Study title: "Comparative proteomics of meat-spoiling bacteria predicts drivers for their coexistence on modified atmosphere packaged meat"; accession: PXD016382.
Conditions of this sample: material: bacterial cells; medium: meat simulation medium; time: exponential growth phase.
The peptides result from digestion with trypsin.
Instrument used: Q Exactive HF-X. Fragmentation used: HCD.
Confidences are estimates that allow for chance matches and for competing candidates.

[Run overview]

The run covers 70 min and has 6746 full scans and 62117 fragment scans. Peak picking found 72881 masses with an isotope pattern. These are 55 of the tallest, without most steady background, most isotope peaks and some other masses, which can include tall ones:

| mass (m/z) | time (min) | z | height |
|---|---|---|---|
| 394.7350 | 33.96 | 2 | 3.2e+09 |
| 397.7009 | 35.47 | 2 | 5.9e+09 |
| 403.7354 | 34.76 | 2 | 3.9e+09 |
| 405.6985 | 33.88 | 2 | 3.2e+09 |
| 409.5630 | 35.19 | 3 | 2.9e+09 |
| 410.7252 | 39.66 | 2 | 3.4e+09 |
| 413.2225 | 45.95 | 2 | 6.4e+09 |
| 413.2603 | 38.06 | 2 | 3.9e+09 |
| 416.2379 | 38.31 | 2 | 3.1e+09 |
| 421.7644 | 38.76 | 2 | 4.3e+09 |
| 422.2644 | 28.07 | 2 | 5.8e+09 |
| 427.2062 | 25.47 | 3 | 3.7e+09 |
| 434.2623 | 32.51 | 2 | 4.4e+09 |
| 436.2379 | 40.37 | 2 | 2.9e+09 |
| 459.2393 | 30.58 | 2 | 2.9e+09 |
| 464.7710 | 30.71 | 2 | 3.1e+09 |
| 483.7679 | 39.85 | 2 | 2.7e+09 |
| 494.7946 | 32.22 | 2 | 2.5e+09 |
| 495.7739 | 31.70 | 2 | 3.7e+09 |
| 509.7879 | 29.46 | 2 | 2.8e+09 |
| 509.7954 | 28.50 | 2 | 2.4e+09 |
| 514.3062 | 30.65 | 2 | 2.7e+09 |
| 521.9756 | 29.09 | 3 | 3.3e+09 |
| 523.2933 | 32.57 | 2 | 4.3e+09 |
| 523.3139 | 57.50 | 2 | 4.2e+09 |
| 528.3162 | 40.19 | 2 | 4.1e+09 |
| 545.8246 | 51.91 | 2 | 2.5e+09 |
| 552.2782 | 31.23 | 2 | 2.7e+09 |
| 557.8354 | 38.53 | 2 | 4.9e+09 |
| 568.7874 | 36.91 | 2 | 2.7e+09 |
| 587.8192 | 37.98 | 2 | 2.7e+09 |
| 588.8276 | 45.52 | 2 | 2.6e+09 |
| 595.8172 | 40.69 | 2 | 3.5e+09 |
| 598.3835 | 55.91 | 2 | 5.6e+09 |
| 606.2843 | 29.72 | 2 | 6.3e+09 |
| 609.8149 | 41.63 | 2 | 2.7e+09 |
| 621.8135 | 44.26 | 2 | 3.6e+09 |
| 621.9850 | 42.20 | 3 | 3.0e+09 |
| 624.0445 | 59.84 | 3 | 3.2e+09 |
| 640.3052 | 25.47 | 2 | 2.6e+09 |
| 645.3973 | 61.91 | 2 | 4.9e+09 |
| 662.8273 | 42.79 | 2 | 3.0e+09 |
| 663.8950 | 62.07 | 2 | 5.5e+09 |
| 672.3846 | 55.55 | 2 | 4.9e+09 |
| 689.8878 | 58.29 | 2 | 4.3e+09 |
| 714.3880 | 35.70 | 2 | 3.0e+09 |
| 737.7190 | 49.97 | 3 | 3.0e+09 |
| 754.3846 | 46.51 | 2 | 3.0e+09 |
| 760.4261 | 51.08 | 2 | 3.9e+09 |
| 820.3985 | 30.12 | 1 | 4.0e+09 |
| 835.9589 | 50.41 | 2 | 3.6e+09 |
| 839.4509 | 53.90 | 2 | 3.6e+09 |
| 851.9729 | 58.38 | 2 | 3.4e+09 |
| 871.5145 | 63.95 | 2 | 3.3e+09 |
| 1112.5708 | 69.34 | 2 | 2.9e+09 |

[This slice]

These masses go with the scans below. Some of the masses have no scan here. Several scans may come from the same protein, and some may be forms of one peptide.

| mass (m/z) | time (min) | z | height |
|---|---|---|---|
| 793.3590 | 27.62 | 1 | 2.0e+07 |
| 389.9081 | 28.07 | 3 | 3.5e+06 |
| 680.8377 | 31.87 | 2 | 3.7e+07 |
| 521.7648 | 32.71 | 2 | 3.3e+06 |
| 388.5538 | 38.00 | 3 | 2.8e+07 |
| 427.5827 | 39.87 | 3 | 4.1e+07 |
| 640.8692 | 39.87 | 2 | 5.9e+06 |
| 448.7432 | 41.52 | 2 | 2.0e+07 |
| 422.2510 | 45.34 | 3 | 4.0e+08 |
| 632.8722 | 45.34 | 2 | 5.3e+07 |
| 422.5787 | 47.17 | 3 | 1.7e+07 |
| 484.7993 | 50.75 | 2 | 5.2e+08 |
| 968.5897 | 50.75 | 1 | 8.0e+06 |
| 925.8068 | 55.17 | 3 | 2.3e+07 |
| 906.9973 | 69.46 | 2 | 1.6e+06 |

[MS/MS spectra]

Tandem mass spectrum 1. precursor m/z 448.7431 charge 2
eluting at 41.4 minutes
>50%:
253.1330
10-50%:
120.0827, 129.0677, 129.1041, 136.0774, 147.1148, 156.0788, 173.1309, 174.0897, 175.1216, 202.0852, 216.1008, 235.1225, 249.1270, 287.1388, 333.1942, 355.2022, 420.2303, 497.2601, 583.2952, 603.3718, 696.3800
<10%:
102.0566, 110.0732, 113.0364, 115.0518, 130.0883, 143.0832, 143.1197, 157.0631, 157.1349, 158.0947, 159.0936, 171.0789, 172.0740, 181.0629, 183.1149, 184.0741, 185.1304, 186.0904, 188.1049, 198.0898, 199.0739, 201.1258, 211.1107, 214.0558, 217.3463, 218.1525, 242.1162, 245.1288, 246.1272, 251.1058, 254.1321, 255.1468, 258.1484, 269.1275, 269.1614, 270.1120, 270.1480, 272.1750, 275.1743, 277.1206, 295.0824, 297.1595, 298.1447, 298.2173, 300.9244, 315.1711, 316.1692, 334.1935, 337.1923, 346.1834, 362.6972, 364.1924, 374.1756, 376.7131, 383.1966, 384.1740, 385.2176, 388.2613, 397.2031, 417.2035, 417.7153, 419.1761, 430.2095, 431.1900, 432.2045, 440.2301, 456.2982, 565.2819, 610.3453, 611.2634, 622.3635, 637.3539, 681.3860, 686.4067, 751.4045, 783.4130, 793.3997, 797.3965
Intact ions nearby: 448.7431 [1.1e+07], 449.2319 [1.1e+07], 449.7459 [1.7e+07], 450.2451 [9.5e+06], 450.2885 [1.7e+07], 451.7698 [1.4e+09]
Peptide: TNAILMPH (0.99)
Source protein: Aldehyde-alcohol dehydrogenase (CKN69_12380, A0A2R8A1J6)
Assigned peaks:
* 156.0788 = y1
* 253.1330 = y2
* 384.1740 = y3
* 497.2601 = y4
* 610.3453 = y5
* 681.3860 = y6
* 216.1008 = b2
* 287.1388 = b3
* 235.1225 = y2-H2O
* 198.0898 = b2-H2O
* 199.0739 = b2-NH3
* 269.1275 = b3-H2O
* 270.1120 = b3-NH3
* 383.1966 = b4-NH3
* 188.1049 = a2
* 440.2301 = p-NH3^2
* 298.2173 = int. AIL
* 110.0732 = immonium H

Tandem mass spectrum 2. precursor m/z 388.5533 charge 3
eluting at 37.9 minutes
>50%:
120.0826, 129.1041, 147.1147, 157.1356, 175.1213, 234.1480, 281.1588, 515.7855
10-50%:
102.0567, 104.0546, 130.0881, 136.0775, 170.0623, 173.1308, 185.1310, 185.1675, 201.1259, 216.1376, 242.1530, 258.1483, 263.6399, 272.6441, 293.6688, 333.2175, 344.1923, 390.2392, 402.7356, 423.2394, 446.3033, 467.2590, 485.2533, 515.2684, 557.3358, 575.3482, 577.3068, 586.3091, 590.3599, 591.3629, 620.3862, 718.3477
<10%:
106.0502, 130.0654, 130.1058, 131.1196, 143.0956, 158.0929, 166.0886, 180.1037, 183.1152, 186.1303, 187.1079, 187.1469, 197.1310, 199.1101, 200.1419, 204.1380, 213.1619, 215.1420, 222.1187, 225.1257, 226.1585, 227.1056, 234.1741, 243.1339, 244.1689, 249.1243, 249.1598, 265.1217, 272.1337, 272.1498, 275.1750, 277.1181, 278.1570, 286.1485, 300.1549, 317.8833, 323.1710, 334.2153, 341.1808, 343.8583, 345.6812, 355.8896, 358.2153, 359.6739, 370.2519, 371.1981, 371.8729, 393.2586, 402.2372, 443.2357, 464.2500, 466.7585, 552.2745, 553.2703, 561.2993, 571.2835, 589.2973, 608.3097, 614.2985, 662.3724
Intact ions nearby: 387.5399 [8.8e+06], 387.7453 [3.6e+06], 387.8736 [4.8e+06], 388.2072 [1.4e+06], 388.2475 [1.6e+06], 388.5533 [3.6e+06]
Peptide: PKDTFELVSK (0.99)
Source protein: UvrABC system protein B (uvrB, A0A2R8A0T5)
Assigned peaks:
* 147.1147 = y1
* 234.1480 = y2
* 333.2175 = y3
* 446.3033 = y4
* 575.3482 = y5
* 226.1585 = b2
* 341.1808 = b3
* 589.2973 = b5
* 718.3477 = b6
* 359.6739 = b6^2
* 129.1041 = y1-H2O
* 130.0881 = y1-NH3
* 216.1376 = y2-H2O
* 215.1420 = y4-NH3^2
* 557.3358 = y5-H2O
* 323.1710 = b3-H2O
* 286.1485 = b5-H2O^2
* 102.0567 = immonium E
* 120.0826 = immonium F
* 130.1058 = y1-H2O 13C

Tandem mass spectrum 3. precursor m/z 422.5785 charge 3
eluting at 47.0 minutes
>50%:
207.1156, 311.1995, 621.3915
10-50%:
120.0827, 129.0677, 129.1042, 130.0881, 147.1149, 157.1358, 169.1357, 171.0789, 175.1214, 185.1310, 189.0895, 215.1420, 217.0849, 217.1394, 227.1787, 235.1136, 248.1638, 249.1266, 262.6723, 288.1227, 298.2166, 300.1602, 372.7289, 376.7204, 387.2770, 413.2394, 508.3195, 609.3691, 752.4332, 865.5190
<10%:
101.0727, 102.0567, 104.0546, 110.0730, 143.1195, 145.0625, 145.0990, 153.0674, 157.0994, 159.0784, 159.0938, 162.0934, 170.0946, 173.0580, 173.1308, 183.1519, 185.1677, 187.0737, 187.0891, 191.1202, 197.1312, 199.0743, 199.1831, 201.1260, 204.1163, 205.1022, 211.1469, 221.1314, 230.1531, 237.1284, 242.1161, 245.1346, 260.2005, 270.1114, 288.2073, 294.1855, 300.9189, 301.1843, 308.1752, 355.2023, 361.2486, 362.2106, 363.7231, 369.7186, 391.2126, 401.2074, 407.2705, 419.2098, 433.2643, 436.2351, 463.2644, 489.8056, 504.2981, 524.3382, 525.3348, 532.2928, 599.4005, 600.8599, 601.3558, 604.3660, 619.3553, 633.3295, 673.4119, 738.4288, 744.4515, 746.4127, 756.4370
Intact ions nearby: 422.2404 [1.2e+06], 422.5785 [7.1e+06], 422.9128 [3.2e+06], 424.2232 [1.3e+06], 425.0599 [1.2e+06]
Peptide: TN[+0.9840]AILMPHVIR (0.99)
Source protein: Aldehyde-alcohol dehydrogenase (CKN69_12380, A0A2R8A1J6)
Assigned peaks:
* 175.1214 = y1
* 288.2073 = y2
* 387.2770 = y3
* 524.3382 = y4
* 262.6723 = y4^2
* 621.3915 = y5
* 311.1995 = y5^2
* 752.4332 = y6
* 376.7204 = y6^2
* 865.5190 = y7
* 433.2643 = y7^2
* 489.8056 = y8^2
* 217.0849 = b2
* 288.1227 = b3
* 401.2074 = b4
* 604.3660 = y5-NH3
* 199.0743 = b2-H2O
* 270.1114 = b3-H2O
* 189.0895 = a2
* 298.2166 = int. AIL
* 300.1602 = int. N[+0.9840]AI
* 104.0546 = immonium M
* 110.0730 = immonium H

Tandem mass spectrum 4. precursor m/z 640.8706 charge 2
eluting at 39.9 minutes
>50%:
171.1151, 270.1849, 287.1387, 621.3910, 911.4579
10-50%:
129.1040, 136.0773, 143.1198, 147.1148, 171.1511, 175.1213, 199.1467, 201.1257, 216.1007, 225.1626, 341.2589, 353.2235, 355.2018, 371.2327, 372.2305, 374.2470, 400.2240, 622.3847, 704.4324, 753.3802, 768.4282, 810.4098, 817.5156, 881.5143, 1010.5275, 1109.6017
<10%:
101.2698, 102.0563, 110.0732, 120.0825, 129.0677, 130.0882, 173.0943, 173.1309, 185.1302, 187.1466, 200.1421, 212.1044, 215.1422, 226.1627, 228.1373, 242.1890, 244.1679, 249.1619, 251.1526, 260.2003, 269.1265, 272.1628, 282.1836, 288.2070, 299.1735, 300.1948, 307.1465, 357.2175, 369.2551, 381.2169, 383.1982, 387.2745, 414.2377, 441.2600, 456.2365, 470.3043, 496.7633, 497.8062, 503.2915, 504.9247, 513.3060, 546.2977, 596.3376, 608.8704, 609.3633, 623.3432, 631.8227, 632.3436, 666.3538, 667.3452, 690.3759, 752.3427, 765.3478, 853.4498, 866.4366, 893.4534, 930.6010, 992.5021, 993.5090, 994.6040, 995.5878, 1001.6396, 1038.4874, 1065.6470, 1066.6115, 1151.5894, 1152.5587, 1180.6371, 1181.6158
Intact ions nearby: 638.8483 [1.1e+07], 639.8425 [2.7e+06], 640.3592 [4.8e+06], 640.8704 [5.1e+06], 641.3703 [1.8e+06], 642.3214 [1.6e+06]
Relative to scan 3, the neutral mass is about 15.01 Da heavier. Shared peaks include scan 3's y1, y2, y3 and y5.
Peptide: TNAILM[+15.9949]PHVIR (0.99)
Source protein: Aldehyde-alcohol dehydrogenase (CKN69_12380, A0A2R8A1J6)
Assigned peaks:
* 175.1213 = y1
* 288.2070 = y2
* 387.2745 = y3
* 621.3910 = y5
* 768.4282 = y6
* 881.5143 = y7
* 441.2600 = y7^2
* 994.6040 = y8
* 497.8062 = y8^2
* 1065.6470 = y9
* 216.1007 = b2
* 287.1387 = b3
* 400.2240 = b4
* 513.3060 = b5
* 704.4324 = y6-CH4SO
* 817.5156 = y7-CH4SO
* 930.6010 = y8-CH4SO
* 1001.6396 = y9-CH4SO
* 269.1265 = b3-H2O
* 383.1982 = b4-NH3
* 372.2305 = a4
* 608.8704 = p-CH4SO^2
* 299.1735 = int. NAI
* 110.0732 = immonium H

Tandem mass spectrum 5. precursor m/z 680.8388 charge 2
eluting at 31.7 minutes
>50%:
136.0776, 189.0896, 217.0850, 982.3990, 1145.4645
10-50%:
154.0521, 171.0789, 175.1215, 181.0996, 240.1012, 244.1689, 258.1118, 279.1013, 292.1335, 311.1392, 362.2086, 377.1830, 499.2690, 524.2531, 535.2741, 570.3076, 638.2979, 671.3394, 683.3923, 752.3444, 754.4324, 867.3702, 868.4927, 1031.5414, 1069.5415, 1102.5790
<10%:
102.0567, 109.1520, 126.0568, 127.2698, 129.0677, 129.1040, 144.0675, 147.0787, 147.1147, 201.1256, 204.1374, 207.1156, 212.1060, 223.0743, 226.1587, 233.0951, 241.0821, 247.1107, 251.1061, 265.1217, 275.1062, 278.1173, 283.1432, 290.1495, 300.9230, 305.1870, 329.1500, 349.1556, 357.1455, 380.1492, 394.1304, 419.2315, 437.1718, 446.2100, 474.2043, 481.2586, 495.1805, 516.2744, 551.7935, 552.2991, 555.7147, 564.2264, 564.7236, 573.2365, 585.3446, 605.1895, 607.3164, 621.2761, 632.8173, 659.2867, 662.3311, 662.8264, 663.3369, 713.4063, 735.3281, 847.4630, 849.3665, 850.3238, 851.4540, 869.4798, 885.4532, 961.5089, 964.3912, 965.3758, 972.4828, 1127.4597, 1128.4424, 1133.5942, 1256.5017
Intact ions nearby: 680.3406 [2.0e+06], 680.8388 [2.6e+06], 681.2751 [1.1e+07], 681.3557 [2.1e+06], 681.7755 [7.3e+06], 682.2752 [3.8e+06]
Peptide: YQPSGDQPEAIR (0.99)
Source protein: UvrABC system protein B (uvrB, A0A2R8A0T5)
Assigned peaks:
* 175.1215 = y1
* 585.3446 = y5
* 713.4063 = y6
* 885.4532 = y8
* 972.4828 = y9
* 1069.5415 = y10
* 535.2741 = y10^2
* 292.1335 = b2
* 275.1062 = b2-NH3
* 357.1455 = int. PSGD
* 102.0567 = immonium E
* 136.0776 = immonium Y
Likely co-fragmented peptide: SEYDDNNFSDR, 2+, precursor 681.28. Ions: b2 217.0850, y2 290.1495, y3 377.1830, b3 380.1492, b4 495.1805, y4 524.2531, y5 638.2979, y6 752.3444, y7 867.3702, y8 982.3990, y9 1145.4645

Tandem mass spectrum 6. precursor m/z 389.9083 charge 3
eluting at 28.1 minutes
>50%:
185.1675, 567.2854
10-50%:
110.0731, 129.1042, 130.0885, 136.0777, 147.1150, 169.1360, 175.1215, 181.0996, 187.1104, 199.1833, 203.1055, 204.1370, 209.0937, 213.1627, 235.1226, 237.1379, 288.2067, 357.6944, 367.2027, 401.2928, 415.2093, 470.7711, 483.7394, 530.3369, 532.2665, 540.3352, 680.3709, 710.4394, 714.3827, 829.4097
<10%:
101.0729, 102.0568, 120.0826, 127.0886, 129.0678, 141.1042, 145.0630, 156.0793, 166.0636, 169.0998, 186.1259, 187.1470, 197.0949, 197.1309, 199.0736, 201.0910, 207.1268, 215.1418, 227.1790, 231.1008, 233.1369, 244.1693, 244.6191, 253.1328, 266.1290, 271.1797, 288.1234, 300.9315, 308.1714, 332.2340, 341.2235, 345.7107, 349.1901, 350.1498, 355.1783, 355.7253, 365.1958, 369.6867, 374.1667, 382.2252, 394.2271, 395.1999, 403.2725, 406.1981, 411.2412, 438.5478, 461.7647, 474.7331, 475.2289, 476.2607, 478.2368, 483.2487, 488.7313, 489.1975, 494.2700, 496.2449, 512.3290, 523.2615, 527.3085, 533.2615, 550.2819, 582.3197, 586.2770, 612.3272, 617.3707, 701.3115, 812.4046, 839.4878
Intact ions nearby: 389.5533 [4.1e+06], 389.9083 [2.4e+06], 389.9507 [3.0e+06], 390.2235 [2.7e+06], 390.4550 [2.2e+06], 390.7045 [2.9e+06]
Peptide: LLTEGIHAGKK selected as M+1 (0.90)
Source protein: UvrABC system protein B (uvrB, A0A2R8A0T5)
Assigned peaks:
* 147.1150 = y1
* 332.2340 = y3
* 403.2725 = y4
* 540.3352 = y5
* 710.4394 = y7
* 355.7253 = y7^2
* 839.4878 = y8
* 470.7711 = y9^2
* 527.3085 = y10^2
* 227.1790 = b2
* 129.1042 = y1-H2O
* 130.0885 = y1-NH3
* 411.2412 = y8-H2O^2
* 461.7647 = y9-H2O^2
* 199.1833 = a2
* 102.0568 = immonium E
* 110.0731 = immonium H

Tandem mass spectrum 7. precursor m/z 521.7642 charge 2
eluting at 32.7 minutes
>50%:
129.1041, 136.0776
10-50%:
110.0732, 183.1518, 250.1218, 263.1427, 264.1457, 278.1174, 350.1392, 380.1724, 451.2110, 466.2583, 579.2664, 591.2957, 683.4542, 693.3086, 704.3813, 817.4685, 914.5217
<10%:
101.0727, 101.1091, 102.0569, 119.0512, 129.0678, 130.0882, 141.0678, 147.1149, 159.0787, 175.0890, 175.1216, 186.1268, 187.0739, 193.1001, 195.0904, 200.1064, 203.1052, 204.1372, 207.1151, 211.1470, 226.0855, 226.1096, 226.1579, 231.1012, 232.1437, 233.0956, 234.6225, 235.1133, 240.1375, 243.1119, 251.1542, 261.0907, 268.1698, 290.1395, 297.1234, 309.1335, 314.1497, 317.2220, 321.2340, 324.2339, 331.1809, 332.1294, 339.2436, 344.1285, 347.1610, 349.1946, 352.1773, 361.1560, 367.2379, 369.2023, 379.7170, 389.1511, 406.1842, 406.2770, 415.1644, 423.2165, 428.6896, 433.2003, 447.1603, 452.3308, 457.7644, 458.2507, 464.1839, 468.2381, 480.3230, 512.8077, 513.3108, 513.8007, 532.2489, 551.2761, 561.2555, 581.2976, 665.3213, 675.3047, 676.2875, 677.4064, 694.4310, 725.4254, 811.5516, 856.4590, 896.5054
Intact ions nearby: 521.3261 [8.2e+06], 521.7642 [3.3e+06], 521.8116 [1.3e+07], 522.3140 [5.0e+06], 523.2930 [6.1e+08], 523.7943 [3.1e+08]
Peptide: GEYNIPHGR (0.80)
Source protein: Aldehyde-alcohol dehydrogenase (CKN69_12380, A0A2R8A1J6), if the peptide is right
Assigned peaks:
* 175.1216 = y1
* 232.1437 = y2
* 369.2023 = y3
* 466.2583 = y4
* 856.4590 = y7
* 187.0739 = b2
* 350.1392 = b3
* 464.1839 = b4
* 352.1773 = y3-NH3
* 332.1294 = b3-H2O
* 447.1603 = b4-NH3
* 159.0787 = a2
* 102.0569 = immonium E
* 110.0732 = immonium H
* 136.0776 = immonium Y

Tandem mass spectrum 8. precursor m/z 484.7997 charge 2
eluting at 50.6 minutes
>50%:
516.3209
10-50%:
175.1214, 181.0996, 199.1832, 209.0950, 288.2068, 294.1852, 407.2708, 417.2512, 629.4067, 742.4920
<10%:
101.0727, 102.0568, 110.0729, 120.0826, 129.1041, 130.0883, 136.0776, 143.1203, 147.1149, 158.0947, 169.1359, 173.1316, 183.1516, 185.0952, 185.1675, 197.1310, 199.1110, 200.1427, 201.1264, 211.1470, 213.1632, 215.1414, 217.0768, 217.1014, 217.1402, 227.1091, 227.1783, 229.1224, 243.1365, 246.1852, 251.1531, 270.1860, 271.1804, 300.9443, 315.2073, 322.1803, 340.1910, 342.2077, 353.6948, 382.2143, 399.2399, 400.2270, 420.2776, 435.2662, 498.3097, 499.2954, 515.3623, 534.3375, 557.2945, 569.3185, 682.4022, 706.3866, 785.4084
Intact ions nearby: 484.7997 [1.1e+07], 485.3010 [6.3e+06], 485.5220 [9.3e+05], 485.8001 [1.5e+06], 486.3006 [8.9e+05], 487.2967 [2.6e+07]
Peptide: EPLIVELR (0.99)
Source protein: Aldehyde-alcohol dehydrogenase (CKN69_12380, A0A2R8A1J6)
Assigned peaks:
* 175.1214 = y1
* 288.2068 = y2
* 417.2512 = y3
* 516.3209 = y4
* 629.4067 = y5
* 315.2073 = y5^2
* 742.4920 = y6
* 420.2776 = y7^2
* 340.1910 = b3
* 158.0947 = y1-NH3
* 271.1804 = y2-NH3
* 399.2399 = y3-H2O
* 400.2270 = y3-NH3
* 498.3097 = y4-H2O
* 499.2954 = y4-NH3
* 209.0950 = b2-H2O
* 322.1803 = b3-H2O
* 435.2662 = b4-H2O
* 534.3375 = b5-H2O
* 102.0568 = a1
* 199.1110 = a2
* 183.1516 = int. PL-CO
* 185.1675 = int. IV-CO
* 199.1832 = int. LI-CO
* 201.1264 = int. VE-CO
* 211.1470 = int. PL
* 213.1632 = int. IV
* 215.1414 = int. EL-CO
* 227.1783 = int. LI
* 229.1224 = int. VE
* 243.1365 = int. EL
* 342.2077 = int. IVE

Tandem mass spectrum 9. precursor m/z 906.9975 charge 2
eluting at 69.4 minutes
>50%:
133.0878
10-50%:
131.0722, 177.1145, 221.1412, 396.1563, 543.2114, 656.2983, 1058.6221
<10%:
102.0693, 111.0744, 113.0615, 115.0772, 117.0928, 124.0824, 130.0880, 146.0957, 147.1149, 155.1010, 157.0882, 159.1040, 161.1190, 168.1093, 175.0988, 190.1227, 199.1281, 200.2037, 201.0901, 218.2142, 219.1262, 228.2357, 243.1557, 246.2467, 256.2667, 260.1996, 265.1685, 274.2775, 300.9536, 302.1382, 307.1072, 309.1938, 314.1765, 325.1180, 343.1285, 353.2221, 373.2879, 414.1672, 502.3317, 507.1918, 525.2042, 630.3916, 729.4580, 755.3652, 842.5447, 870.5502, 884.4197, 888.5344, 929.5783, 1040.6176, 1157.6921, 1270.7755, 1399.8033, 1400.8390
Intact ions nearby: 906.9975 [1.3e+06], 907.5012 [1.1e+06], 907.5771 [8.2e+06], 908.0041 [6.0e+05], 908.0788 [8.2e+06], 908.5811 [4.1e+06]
Peptide: GN[-17.0265]STAELVESLVQEIIK (0.70)
Source protein: Aldehyde-alcohol dehydrogenase (CKN69_12380, A0A2R8A1J6), if the peptide is right
Assigned peaks:
* 147.1149 = y1
* 260.1996 = y2
* 373.2879 = y3
* 502.3317 = y4
* 630.3916 = y5
* 729.4580 = y6
* 842.5447 = y7
* 929.5783 = y8
* 1058.6221 = y9
* 1157.6921 = y10
* 1270.7755 = y11
* 343.1285 = b4
* 414.1672 = b5
* 543.2114 = b6
* 656.2983 = b7
* 755.3652 = b8
* 884.4197 = b9
* 130.0880 = y1-NH3
* 1040.6176 = y9-H2O
* 325.1180 = b4-H2O
* 396.1563 = b5-H2O
* 525.2042 = b6-H2O
* 302.1382 = int. TAE
* 314.1765 = int. AEL

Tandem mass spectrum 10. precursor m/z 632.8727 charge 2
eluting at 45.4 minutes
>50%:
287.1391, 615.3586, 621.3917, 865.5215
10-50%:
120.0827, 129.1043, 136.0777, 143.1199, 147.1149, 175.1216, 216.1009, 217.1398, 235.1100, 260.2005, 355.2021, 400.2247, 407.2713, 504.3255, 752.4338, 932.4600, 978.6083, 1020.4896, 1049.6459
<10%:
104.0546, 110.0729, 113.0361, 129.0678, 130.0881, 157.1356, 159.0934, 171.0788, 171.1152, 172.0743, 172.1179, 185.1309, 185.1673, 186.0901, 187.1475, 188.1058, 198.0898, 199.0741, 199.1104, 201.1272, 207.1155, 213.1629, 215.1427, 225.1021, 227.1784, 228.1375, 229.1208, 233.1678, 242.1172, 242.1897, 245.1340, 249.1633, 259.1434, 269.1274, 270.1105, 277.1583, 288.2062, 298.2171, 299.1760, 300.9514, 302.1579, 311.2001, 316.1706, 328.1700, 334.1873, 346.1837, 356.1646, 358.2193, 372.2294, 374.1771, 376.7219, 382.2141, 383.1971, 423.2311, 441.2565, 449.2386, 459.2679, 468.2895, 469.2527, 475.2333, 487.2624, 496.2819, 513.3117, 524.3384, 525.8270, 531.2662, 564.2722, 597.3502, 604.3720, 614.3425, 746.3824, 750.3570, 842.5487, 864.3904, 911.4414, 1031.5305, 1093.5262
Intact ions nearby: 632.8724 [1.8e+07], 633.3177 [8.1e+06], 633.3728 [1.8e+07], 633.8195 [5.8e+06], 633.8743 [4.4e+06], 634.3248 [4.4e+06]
Relative to scan 3, the neutral mass is about 0.98 Da lighter. Shared peaks include scan 3's y1, y2, y4, y5, y5^2, y6, y6^2 and y7. Shifted by that mass: that scan's b2 to 216.1009, b3 to 287.1391, b4 to 400.2247.
Peptide: TNAILMPHVIR (0.99)
Source protein: Aldehyde-alcohol dehydrogenase (CKN69_12380, A0A2R8A1J6)
Assigned peaks:
* 175.1216 = y1
* 288.2062 = y2
* 524.3384 = y4
* 621.3917 = y5
* 311.2001 = y5^2
* 752.4338 = y6
* 376.7219 = y6^2
* 865.5215 = y7
* 978.6083 = y8
* 1049.6459 = y9
* 216.1009 = b2
* 287.1391 = b3
* 400.2247 = b4
* 513.3117 = b5
* 604.3720 = y5-NH3
* 198.0898 = b2-H2O
* 199.0741 = b2-NH3
* 269.1274 = b3-H2O
* 270.1105 = b3-NH3
* 382.2141 = b4-H2O
* 383.1971 = b4-NH3
* 496.2819 = b5-NH3
* 188.1058 = a2
* 259.1434 = a3
* 372.2294 = a4
* 157.1356 = int. AI-CO
* 185.1309 = int. AI
* 185.1673 = int. VI-CO
* 186.0901 = int. NA
* 213.1629 = int. VI
* 217.1398 = int. LM-CO
* 227.1784 = int. IL
* 245.1340 = int. LM
* 298.2171 = int. AIL
* 299.1760 = int. NAI
* 358.2193 = int. ILM
* 104.0546 = immonium M
* 110.0729 = immonium H

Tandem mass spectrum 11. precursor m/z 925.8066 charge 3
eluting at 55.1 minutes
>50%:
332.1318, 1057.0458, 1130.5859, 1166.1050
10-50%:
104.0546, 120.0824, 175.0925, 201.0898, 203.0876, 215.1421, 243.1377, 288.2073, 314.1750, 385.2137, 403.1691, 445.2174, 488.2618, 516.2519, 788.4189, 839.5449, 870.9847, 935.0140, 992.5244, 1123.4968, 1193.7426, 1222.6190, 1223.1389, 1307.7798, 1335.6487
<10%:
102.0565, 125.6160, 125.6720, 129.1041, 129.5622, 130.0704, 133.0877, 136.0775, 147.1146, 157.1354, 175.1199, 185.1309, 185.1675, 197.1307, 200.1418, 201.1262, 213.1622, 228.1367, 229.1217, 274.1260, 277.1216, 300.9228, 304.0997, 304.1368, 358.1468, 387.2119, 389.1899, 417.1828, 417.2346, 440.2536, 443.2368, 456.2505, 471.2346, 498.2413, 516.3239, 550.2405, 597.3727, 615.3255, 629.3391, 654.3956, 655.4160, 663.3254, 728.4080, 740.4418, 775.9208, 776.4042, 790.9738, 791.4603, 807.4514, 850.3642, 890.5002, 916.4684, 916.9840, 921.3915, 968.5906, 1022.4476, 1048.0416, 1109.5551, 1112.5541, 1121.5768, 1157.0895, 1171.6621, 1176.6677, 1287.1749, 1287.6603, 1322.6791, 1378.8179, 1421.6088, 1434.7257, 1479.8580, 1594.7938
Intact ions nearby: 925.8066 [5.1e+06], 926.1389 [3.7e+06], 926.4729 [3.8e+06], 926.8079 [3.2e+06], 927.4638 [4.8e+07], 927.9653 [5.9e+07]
Relative to scan 8, this peptide measures about 1806.81 Da heavier. The peaks in common include that scan's y1, y2 and y4.
Peptide: MAELAFEDQC[+57.0215]TTANPKEPLIVELR (0.99)
Source protein: Aldehyde-alcohol dehydrogenase (CKN69_12380, A0A2R8A1J6)
Assigned peaks:
* 175.1199 = y1
* 288.2073 = y2
* 516.3239 = y4
* 839.5449 = y7
* 968.5906 = y8
* 1193.7426 = y10
* 597.3727 = y10^2
* 1307.7798 = y11
* 654.3956 = y11^2
* 1378.8179 = y12
* 1479.8580 = y13
* 740.4418 = y13^2
* 790.9738 = y14^2
* 870.9847 = y15^2
* 935.0140 = y16^2
* 992.5244 = y17^2
* 1057.0458 = y18^2
* 1130.5859 = y19^2
* 1166.1050 = y20^2
* 1287.1749 = y22^2
* 1322.6791 = y23^2
* 203.0876 = b2
* 332.1318 = b3
* 445.2174 = b4
* 516.2519 = b5
* 663.3254 = b6
* 1048.0416 = y18-H2O^2
* 1121.5768 = y19-H2O^2
* 1157.0895 = y20-H2O^2
* 498.2413 = b5-H2O
* 175.0925 = a2
* 304.1368 = a3
* 488.2618 = a5
* 157.1354 = int. LA-CO
* 185.1309 = int. LA
* 185.1675 = int. IV-CO
* 201.0898 = int. AE
* 201.1262 = int. VE-CO
* 213.1622 = int. IV
* 215.1421 = int. EL-CO
* 229.1217 = int. VE
* 243.1377 = int. EL
* 277.1216 = int. FE
* 314.1750 = int. AEL
* 385.2137 = int. AELA
* 102.0565 = immonium E
* 104.0546 = immonium M
* 120.0824 = immonium F

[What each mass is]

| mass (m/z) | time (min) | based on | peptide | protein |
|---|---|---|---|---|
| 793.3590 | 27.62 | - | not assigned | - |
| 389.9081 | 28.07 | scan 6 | LLTEGIHAGKK selected as M+1 | uvrB |
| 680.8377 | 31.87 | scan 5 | YQPSGDQPEAIR | uvrB |
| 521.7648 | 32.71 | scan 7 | GEYNIPHGR (uncertain) | Aldehyde-alcohol dehydrogenase (A0A2R8A1J6), if the peptide is right |
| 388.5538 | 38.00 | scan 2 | PKDTFELVSK | uvrB |
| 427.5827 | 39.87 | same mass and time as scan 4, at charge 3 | TNAILM[+15.9949]PHVIR | Aldehyde-alcohol dehydrogenase (A0A2R8A1J6) |
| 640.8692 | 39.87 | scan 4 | TNAILM[+15.9949]PHVIR | Aldehyde-alcohol dehydrogenase (A0A2R8A1J6) |
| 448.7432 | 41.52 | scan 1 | TNAILMPH | Aldehyde-alcohol dehydrogenase (A0A2R8A1J6) |
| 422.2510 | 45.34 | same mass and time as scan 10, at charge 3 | TNAILMPHVIR | Aldehyde-alcohol dehydrogenase (A0A2R8A1J6) |
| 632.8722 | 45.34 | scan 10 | TNAILMPHVIR | Aldehyde-alcohol dehydrogenase (A0A2R8A1J6) |
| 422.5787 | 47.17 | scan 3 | TN[+0.9840]AILMPHVIR | Aldehyde-alcohol dehydrogenase (A0A2R8A1J6) |
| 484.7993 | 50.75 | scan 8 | EPLIVELR | Aldehyde-alcohol dehydrogenase (A0A2R8A1J6) |
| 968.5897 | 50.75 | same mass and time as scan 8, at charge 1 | EPLIVELR | Aldehyde-alcohol dehydrogenase (A0A2R8A1J6) |
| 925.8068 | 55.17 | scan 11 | MAELAFEDQC[+57.0215]TTANPKEPLIVELR | Aldehyde-alcohol dehydrogenase (A0A2R8A1J6) |
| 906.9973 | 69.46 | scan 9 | GN[-17.0265]STAELVESLVQEIIK (uncertain) | Aldehyde-alcohol dehydrogenase (A0A2R8A1J6), if the peptide is right |

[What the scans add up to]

- Scans 1, 3, 4, 8, 10 and 11: 4 peptides of Aldehyde-alcohol dehydrogenase (CKN69_12380, A0A2R8A1J6). These scans cover residues 745-755 and 834-857 of its 867 residues. Scans 7 and 9 may belong here too.
- Scans 2, 5 and 6: 3 peptides of UvrABC system protein B (uvrB, A0A2R8A0T5). These scans cover residues 2-34 of its 660 residues.